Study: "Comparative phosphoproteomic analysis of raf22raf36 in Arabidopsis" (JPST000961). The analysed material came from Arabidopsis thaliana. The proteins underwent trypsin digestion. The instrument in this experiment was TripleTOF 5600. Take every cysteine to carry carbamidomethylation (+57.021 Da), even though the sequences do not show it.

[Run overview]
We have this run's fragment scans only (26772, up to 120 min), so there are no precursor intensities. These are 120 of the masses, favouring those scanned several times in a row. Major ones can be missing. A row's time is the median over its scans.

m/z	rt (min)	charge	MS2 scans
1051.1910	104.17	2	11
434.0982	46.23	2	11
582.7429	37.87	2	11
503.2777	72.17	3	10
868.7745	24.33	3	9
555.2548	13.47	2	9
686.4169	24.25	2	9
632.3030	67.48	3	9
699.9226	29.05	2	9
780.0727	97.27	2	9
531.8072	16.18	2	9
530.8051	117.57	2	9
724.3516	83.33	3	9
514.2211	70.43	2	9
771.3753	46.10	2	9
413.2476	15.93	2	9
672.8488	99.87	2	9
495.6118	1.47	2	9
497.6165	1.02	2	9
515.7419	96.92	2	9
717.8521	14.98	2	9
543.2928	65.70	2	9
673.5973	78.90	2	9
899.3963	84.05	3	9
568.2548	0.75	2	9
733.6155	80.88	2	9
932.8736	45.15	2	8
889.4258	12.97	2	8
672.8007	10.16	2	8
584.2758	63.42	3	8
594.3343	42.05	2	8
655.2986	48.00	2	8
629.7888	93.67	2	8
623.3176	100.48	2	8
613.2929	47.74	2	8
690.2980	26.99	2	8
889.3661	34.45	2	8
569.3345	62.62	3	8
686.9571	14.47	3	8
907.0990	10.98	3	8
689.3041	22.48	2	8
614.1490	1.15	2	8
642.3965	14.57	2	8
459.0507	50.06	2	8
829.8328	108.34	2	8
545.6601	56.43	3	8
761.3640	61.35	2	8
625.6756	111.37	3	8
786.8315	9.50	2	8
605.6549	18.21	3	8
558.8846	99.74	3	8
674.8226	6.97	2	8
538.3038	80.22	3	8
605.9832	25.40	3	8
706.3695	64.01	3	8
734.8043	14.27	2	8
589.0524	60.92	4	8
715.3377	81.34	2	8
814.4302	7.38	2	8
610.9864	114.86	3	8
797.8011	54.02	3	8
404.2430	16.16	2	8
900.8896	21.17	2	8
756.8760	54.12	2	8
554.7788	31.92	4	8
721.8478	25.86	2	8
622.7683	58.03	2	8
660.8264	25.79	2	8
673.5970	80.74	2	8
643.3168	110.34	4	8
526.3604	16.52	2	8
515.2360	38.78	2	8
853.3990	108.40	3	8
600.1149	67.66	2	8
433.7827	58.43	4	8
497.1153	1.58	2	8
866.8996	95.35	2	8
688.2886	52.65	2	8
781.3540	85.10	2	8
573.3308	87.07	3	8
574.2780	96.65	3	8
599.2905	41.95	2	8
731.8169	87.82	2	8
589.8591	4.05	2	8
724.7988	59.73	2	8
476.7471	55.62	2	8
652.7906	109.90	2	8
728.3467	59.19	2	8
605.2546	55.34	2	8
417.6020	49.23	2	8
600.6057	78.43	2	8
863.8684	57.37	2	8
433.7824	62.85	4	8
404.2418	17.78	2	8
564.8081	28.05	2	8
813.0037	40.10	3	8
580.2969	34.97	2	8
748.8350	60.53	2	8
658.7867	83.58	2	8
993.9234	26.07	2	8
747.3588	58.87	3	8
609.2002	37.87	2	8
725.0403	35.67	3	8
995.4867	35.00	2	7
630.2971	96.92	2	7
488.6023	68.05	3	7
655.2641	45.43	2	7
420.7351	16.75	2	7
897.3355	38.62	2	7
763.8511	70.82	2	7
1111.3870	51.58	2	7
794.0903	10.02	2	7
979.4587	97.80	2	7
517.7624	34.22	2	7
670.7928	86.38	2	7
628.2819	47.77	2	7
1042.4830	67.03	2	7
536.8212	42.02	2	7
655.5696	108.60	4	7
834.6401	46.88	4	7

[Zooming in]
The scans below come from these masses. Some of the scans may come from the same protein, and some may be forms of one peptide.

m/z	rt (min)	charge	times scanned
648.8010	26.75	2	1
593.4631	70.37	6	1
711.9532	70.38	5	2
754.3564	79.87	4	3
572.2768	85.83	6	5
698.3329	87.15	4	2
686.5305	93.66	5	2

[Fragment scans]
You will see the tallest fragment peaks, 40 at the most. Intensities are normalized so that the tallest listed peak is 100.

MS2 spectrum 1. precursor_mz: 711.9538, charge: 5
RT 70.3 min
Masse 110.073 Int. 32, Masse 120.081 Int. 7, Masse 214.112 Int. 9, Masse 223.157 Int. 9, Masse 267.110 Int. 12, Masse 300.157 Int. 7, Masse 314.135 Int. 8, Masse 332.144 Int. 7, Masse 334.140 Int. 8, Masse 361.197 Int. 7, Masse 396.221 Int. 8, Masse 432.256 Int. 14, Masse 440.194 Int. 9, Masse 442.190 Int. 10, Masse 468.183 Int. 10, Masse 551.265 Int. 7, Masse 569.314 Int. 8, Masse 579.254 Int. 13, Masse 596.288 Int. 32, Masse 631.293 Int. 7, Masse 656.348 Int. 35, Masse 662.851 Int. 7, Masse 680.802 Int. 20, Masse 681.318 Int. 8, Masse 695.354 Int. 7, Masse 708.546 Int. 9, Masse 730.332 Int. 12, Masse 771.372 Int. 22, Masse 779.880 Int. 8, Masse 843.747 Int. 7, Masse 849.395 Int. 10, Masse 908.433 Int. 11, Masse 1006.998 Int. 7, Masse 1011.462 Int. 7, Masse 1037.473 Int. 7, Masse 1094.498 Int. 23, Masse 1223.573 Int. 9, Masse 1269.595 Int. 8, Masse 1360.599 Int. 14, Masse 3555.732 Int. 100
Sequences that fit:
#1 KSENHVFADAIGHHIQNVVVHEGEHDSHGSIR | fairly confident
Source protein: AT4G23670 protein (At4g23670, Q9SUR0)
Peak identities:
| m/z | ion |
|---|---|
| 432.256 | y4 |
| 569.314 | y5 |
| 656.348 | y6 |
| 771.372 | y7 |
| 908.433 | y8 |
| 1037.473 | y9 |
| 1094.498 | y10 |
| 1360.599 | y12 |
| 680.802 | y12++ |
| 730.332 | y13++ |
| 779.880 | y14++ |
| 1006.998 | y18++ |
| 695.354 | b6 |
| 442.190 | b4-NH3 |
| 579.254 | b5-NH3 |
| 1011.462 | b9-NH3 |
| 708.546 | p-NH3^5 |
| 3555.732 | p |
| 267.110 | int HE |
| 300.157 | int DAI |
| 332.144 | int GHH |
| 334.140 | int FAD |
| 468.183 | int SENH |
| 110.073 | imm H |
| 120.081 | imm F |

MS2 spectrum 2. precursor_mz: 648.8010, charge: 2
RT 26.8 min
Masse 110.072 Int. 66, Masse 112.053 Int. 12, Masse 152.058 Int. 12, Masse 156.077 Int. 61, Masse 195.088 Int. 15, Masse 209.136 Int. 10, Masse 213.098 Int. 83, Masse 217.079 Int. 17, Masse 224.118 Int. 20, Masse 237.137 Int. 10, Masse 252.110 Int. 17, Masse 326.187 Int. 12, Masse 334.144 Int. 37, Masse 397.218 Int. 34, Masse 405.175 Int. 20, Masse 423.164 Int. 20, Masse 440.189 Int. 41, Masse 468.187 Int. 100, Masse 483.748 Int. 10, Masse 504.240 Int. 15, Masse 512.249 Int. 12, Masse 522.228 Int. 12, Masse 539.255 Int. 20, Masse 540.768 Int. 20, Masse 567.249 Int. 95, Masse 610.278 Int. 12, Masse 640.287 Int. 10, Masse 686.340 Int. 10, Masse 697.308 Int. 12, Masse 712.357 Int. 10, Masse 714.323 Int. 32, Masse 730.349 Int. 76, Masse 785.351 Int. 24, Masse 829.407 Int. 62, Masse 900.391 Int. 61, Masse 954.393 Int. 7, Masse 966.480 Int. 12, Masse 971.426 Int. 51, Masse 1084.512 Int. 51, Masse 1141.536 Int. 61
Sequences that fit:
#1 SENHVFADAIGH | confident
Source protein: AT4G23670 protein (At4g23670, Q9SUR0)
Peak identities:
| m/z | ion |
|---|---|
| 156.077 | y1 |
| 213.098 | y2 |
| 326.187 | y3 |
| 397.218 | y4 |
| 512.249 | y5 |
| 730.349 | y7 |
| 829.407 | y8 |
| 966.480 | y9 |
| 483.748 | y9++ |
| 540.768 | y10++ |
| 217.079 | b2 |
| 468.187 | b4 |
| 567.249 | b5 |
| 714.323 | b6 |
| 785.351 | b7 |
| 900.391 | b8 |
| 971.426 | b9 |
| 1084.512 | b10 |
| 1141.536 | b11 |
| 195.088 | y2-H2O |
| 954.393 | b9-NH3 |
| 440.189 | a4 |
| 640.287 | p-NH3++ |
| 237.137 | int HV |
| 252.110 | int NH |
| 334.144 | int FAD |
| 110.072 | imm H |

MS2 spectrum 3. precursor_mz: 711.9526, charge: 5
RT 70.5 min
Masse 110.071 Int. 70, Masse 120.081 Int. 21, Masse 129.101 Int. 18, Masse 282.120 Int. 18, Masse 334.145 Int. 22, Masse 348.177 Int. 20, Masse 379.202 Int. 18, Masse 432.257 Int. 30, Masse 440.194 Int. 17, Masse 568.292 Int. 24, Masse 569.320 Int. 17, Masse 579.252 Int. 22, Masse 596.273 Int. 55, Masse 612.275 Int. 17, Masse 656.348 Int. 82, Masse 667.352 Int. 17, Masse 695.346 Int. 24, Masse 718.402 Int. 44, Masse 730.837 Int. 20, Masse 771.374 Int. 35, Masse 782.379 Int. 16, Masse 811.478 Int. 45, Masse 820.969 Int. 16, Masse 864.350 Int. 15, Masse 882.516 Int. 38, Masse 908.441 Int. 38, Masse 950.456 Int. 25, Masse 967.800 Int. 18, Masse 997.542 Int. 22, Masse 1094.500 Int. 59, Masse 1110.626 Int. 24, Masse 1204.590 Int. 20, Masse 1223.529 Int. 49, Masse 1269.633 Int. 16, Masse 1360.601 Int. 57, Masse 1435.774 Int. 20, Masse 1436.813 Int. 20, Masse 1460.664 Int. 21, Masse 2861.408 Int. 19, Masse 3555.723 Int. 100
The same precursor as scan 1 and at about the same time. The peaks in common include scan 1's b6, y4, y5, y6, y7, y8, y10 and y12.
Sequences that fit:
#1 KSENHVFADAIGHHIQNVVVHEGEHDSHGSIR | fairly confident
Source protein: AT4G23670 protein (At4g23670, Q9SUR0)
Peak identities:
| m/z | ion |
|---|---|
| 432.257 | y4 |
| 569.320 | y5 |
| 656.348 | y6 |
| 771.374 | y7 |
| 908.441 | y8 |
| 1094.500 | y10 |
| 1223.529 | y11 |
| 612.275 | y11++ |
| 1360.601 | y12 |
| 950.456 | y17++ |
| 2861.408 | y26 |
| 596.273 | b5 |
| 695.346 | b6 |
| 348.177 | b6++ |
| 1269.633 | b12 |
| 579.252 | b5-NH3 |
| 667.352 | a6 |
| 3555.723 | p |
| 282.120 | int SHG |
| 110.071 | imm H |
| 120.081 | imm F |

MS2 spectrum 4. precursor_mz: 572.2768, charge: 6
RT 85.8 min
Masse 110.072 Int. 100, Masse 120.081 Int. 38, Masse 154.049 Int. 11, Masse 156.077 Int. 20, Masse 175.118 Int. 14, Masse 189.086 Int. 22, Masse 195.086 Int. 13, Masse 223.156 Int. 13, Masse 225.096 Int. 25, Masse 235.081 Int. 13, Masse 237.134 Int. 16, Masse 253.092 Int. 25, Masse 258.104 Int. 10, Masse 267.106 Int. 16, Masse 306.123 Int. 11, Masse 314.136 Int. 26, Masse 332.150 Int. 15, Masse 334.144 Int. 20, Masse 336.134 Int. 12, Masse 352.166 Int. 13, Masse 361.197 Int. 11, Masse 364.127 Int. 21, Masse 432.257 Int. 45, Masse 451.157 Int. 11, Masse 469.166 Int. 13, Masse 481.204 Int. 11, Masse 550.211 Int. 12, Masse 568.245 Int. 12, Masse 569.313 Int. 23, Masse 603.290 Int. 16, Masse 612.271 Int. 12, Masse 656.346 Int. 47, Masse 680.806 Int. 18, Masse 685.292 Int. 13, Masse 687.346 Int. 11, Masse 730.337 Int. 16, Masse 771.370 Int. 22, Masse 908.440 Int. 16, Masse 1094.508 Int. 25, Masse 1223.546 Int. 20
Compared with scan 3, this peptide measures about 127.11 Da lighter. Shared peaks include scan 3's y4, y5, y6, y7, y8, y10, y11 and y11++. Shifted by that mass: scan 3's b5 to 469.166 (b4 here), b6 to 568.245 (b5 here).
Sequences that fit:
#1 SEN[+0.9840]HVFADAIGHHIQNVVVHEGEHDSHGSIR | leaning
Source protein: AT4G23670 protein (At4g23670, Q9SUR0), if the peptide is right
Peak identities:
| m/z | ion |
|---|---|
| 175.118 | y1 |
| 432.257 | y4 |
| 569.313 | y5 |
| 656.346 | y6 |
| 771.370 | y7 |
| 908.440 | y8 |
| 1094.508 | y10 |
| 1223.546 | y11 |
| 612.271 | y11++ |
| 680.806 | y12++ |
| 730.337 | y13++ |
| 469.166 | b4 |
| 568.245 | b5 |
| 451.157 | b4-H2O |
| 189.086 | a2 |
| 195.086 | int GH |
| 237.134 | int HV |
| 253.092 | int N[+0.9840]H |
| 267.106 | int HE |
| 481.204 | int EN[+0.9840]HV |
| 110.072 | imm H |
| 120.081 | imm F |

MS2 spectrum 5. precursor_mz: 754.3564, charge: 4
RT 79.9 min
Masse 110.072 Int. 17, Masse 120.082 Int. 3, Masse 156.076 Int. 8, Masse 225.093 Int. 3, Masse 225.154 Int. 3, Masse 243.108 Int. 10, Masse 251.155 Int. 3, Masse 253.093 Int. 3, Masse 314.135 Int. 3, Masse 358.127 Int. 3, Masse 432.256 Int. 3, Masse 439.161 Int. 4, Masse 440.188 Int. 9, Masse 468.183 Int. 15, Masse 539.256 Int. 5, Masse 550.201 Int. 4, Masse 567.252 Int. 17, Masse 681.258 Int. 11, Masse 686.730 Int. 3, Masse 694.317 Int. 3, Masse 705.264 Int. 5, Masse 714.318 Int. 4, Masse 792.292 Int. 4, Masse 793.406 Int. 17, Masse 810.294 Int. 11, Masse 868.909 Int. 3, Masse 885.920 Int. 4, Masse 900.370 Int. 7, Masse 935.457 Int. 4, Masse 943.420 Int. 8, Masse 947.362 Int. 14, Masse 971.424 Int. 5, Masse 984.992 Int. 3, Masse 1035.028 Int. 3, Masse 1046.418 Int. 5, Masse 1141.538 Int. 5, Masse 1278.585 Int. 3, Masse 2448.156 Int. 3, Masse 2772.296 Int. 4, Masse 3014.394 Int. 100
Compared with scan 2, this peptide measures about 1717.81 Da heavier. Shared peaks include scan 2's b4, b5, b6, b9, b11 and y1. Moved by the same mass: scan 2's y7 to 2448.156 (y22 here).
Sequences that fit:
#1 SENHVFADAIGHHIQNVVVHEGEHDSH | confident
Source protein: AT4G23670 protein (At4g23670, Q9SUR0)
Peak identities:
| m/z | ion |
|---|---|
| 156.076 | y1 |
| 243.108 | y2 |
| 681.258 | y6 |
| 810.294 | y7 |
| 947.362 | y8 |
| 1046.418 | y9 |
| 868.909 | y15++ |
| 2448.156 | y22 |
| 468.183 | b4 |
| 567.252 | b5 |
| 714.318 | b6 |
| 900.370 | b8 |
| 971.424 | b9 |
| 1141.538 | b11 |
| 1278.585 | b12 |
| 885.920 | b16++ |
| 935.457 | b17++ |
| 984.992 | b18++ |
| 2772.296 | b25 |
| 792.292 | y7-H2O |
| 440.188 | a4 |
| 539.256 | a5 |
| 3014.394 | p |
| 253.093 | int HD |
| 110.072 | imm H |
| 120.082 | imm F |

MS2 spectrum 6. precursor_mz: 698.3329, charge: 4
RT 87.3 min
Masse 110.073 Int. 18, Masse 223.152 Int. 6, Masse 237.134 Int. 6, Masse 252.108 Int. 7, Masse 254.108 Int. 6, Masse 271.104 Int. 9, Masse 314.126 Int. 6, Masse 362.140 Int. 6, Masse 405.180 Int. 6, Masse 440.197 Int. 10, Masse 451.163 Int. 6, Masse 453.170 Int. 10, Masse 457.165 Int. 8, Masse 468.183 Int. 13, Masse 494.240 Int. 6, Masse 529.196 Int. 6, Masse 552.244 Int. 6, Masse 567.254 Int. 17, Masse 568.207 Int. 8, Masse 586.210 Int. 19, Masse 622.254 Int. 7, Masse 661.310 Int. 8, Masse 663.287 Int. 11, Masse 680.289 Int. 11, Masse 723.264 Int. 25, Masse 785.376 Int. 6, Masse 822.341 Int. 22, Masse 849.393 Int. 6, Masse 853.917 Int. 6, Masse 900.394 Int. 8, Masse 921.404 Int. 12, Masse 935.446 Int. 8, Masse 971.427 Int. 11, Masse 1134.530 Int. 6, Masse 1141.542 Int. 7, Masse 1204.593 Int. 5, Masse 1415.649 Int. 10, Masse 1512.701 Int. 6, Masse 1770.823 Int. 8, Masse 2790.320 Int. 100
Against scan 5, the neutral mass is about 224.09 Da lighter. The peaks in common include that scan's b4, b5, b9, b11 and b17++. Shifted by that mass: scan 5's y6 to 457.165 (y4 here), y7 to 586.210 (y5 here), y8 to 723.264 (y6 here), y9 to 822.341 (y7 here).
Sequences that fit:
#1 SENHVFADAIGHHIQNVVVHEGEHD | confident
Source protein: AT4G23670 protein (At4g23670, Q9SUR0)
Peak identities:
| m/z | ion |
|---|---|
| 271.104 | y2 |
| 457.165 | y4 |
| 586.210 | y5 |
| 723.264 | y6 |
| 362.140 | y6++ |
| 822.341 | y7 |
| 921.404 | y8 |
| 1134.530 | y10 |
| 1512.701 | y13 |
| 853.917 | y15++ |
| 468.183 | b4 |
| 567.254 | b5 |
| 900.394 | b8 |
| 971.427 | b9 |
| 1141.542 | b11 |
| 1415.649 | b13 |
| 1770.823 | b16 |
| 935.446 | b17++ |
| 568.207 | y5-H2O |
| 451.163 | b4-NH3 |
| 2790.320 | p |
| 237.134 | int HV |
| 252.108 | int NH |
| 405.180 | int FADA |
| 453.170 | int HEGE |
| 110.073 | imm H |

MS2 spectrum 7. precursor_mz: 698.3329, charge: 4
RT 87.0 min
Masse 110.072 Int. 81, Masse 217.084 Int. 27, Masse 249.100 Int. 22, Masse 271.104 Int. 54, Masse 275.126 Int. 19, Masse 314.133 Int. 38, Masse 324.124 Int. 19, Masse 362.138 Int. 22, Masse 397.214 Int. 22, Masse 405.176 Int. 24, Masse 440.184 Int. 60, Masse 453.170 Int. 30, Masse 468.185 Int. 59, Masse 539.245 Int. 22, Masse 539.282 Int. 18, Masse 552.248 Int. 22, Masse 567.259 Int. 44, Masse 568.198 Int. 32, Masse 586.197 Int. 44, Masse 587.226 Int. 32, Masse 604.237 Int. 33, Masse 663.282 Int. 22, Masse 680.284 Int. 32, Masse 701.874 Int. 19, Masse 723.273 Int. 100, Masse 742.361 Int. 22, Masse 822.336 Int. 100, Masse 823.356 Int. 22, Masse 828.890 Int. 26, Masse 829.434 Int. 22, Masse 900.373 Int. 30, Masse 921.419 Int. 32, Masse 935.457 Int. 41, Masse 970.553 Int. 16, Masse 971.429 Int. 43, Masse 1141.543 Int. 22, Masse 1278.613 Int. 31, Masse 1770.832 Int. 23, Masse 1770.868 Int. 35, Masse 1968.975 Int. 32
The same precursor as scan 6 and at about the same time. The peaks in common include scan 6's b11, b16, b17++, y2, y6, y6++, y7 and y8.
Sequences that fit:
#1 SENHVFADAIGHHIQNVVVHEGEHD | confident
Source protein: AT4G23670 protein (At4g23670, Q9SUR0)
Peak identities:
| m/z | ion |
|---|---|
| 271.104 | y2 |
| 723.273 | y6 |
| 362.138 | y6++ |
| 822.336 | y7 |
| 921.419 | y8 |
| 217.084 | b2 |
| 468.185 | b4 |
| 567.259 | b5 |
| 900.373 | b8 |
| 971.429 | b9 |
| 1141.543 | b11 |
| 828.890 | b15++ |
| 1770.832 | b16 |
| 935.457 | b17++ |
| 1968.975 | b18 |
| 568.198 | y5-H2O |
| 1278.613 | y23-H2O++ |
| 275.126 | b5-H2O++ |
| 405.176 | int FADA |
| 110.072 | imm H |

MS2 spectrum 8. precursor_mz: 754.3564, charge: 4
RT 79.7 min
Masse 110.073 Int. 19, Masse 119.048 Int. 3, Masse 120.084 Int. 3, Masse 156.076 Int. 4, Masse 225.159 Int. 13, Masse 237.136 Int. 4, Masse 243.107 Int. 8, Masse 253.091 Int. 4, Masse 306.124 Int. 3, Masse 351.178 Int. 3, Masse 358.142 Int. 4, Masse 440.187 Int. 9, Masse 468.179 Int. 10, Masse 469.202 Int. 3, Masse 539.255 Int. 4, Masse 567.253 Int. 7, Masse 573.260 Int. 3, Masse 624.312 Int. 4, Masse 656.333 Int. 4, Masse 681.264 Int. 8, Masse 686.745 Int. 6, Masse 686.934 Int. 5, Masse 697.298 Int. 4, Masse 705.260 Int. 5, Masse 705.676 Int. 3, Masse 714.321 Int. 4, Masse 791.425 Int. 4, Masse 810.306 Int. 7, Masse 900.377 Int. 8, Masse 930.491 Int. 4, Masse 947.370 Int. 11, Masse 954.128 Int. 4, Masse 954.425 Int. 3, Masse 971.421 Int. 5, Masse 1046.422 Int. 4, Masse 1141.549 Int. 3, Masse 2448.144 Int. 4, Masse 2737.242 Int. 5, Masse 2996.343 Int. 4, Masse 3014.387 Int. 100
The same precursor as scan 5 and at about the same time. Shared peaks include that scan's b11, y1, y2, y6, y7, y8, y9 and y22.
Sequences that fit:
#1 SENHVFADAIGHHIQNVVVHEGEHDSH | confident
Source protein: AT4G23670 protein (At4g23670, Q9SUR0)
Peak identities:
| m/z | ion |
|---|---|
| 156.076 | y1 |
| 243.107 | y2 |
| 358.142 | y3 |
| 681.264 | y6 |
| 810.306 | y7 |
| 947.370 | y8 |
| 1046.422 | y9 |
| 573.260 | y10++ |
| 705.676 | y19+++ |
| 2448.144 | y22 |
| 468.179 | b4 |
| 567.253 | b5 |
| 714.321 | b6 |
| 900.377 | b8 |
| 971.421 | b9 |
| 1141.549 | b11 |
| 697.298 | b6-NH3 |
| 440.187 | a4 |
| 539.255 | a5 |
| 3014.387 | p |
| 351.178 | int NHV |
| 110.073 | imm H |

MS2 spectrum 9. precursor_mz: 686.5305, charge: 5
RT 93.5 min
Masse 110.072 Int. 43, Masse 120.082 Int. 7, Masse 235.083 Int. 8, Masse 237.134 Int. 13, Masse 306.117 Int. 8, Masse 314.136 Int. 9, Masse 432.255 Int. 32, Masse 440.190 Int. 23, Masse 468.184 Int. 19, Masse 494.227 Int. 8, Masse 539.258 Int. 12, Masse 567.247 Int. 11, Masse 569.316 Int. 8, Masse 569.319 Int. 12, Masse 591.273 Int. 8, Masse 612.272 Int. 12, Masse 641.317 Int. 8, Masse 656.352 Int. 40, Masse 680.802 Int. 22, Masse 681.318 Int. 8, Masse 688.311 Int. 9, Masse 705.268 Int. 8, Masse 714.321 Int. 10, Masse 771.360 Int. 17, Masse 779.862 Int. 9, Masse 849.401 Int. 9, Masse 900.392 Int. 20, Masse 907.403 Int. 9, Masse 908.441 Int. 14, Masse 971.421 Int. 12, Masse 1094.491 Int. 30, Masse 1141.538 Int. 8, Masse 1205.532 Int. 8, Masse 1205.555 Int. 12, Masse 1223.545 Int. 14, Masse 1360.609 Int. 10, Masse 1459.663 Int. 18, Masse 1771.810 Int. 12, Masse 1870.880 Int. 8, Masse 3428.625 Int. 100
Sequences that fit:
#1 SENHVFADAIGHHIQNVVVHEGEHDSHGSIR as its M+1 isotope | doubtful
#2 SENHVFADAIGHHIQN[+0.9840]VVVHEGEHDSHGSIR | doubtful
#3 SENHVFADAIGHHIQ[+0.9840]NVVVHEGEHDSHGSIR | doubtful
Source protein: AT4G23670 protein (At4g23670, Q9SUR0)
Peak identities under the best match:
| m/z | ion |
|---|---|
| 432.255 | y4 |
| 569.316 | y5 |
| 656.352 | y6 |
| 771.360 | y7 |
| 908.441 | y8 |
| 1094.491 | y10 |
| 1223.545 | y11 |
| 612.272 | y11++ |
| 1360.609 | y12 |
| 680.802 | y12++ |
| 1459.663 | y13 |
| 779.862 | y14++ |
| 468.184 | b4 |
| 567.247 | b5 |
| 714.321 | b6 |
| 900.392 | b8 |
| 971.421 | b9 |
| 1141.538 | b11 |
| 1205.532 | y11-H2O |
| 440.190 | a4 |
| 539.258 | a5 |
| 237.134 | int HV |
| 110.072 | imm H |
| 120.082 | imm F |

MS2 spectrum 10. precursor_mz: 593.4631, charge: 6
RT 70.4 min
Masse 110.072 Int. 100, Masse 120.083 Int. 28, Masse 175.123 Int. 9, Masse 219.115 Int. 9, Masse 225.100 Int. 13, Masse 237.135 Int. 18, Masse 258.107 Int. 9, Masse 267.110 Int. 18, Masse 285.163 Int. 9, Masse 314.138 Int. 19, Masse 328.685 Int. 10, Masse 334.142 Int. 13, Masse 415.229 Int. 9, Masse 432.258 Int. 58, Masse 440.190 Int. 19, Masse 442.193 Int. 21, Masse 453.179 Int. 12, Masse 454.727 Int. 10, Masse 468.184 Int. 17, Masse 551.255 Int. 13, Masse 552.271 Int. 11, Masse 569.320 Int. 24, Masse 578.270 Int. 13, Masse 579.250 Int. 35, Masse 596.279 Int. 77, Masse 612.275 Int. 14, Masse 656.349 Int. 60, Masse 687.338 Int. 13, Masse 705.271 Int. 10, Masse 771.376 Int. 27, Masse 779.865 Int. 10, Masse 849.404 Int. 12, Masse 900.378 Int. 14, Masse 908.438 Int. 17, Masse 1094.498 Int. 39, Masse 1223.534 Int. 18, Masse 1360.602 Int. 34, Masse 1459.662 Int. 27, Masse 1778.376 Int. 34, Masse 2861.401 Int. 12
The same neutral mass as scan 1, at another charge and at about the same time. Recurring here: that scan's y4, y5, y6, y7, y8, y10, y12 and y14++.
Sequences that fit:
#1 KSENHVFADAIGHHIQNVVVHEGEHDSHGSIR | fairly confident
Source protein: AT4G23670 protein (At4g23670, Q9SUR0)
Peak identities:
| m/z | ion |
|---|---|
| 432.258 | y4 |
| 569.320 | y5 |
| 285.163 | y5++ |
| 656.349 | y6 |
| 771.376 | y7 |
| 908.438 | y8 |
| 454.727 | y8++ |
| 1094.498 | y10 |
| 1223.534 | y11 |
| 612.275 | y11++ |
| 1360.602 | y12 |
| 1459.662 | y13 |
| 779.865 | y14++ |
| 2861.401 | y26 |
| 596.279 | b5 |
| 415.229 | y4-NH3 |
| 442.193 | b4-NH3 |
| 578.270 | b5-H2O |
| 579.250 | b5-NH3 |
| 1778.376 | p++ |
| 219.115 | int FA |
| 225.100 | int SH |
| 237.135 | int HV |
| 258.107 | int ADA |
| 267.110 | int HE |
| 334.142 | int FAD |
| 468.184 | int SENH |
| 110.072 | imm H |
| 120.083 | imm F |

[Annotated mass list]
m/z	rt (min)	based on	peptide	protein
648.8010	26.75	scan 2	SENHVFADAIGH	AT4G23670 protein (Q9SUR0)
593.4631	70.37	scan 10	KSENHVFADAIGHHIQNVVVHEGEHDSHGSIR	AT4G23670 protein (Q9SUR0)
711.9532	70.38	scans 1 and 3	KSENHVFADAIGHHIQNVVVHEGEHDSHGSIR	AT4G23670 protein (Q9SUR0)
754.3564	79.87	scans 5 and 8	SENHVFADAIGHHIQNVVVHEGEHDSH	AT4G23670 protein (Q9SUR0)
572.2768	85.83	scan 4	SEN[+0.9840]HVFADAIGHHIQNVVVHEGEHDSHGSIR (uncertain)	AT4G23670 protein (Q9SUR0), if the peptide is right
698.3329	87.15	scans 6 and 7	SENHVFADAIGHHIQNVVVHEGEHD	AT4G23670 protein (Q9SUR0)
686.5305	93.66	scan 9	SENHVFADAIGHHIQNVVVHEGEHDSHGSIR as its M+1 isotope (modification uncertain)	AT4G23670 protein (Q9SUR0)

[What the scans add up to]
- Scans 1, 2, 3, 5, 6, 7, 8, 9 and 10: 5 peptides of AT4G23670 protein (At4g23670, Q9SUR0). These scans cover residues 25-56 of its 151 residues. Scan 4 may belong here too.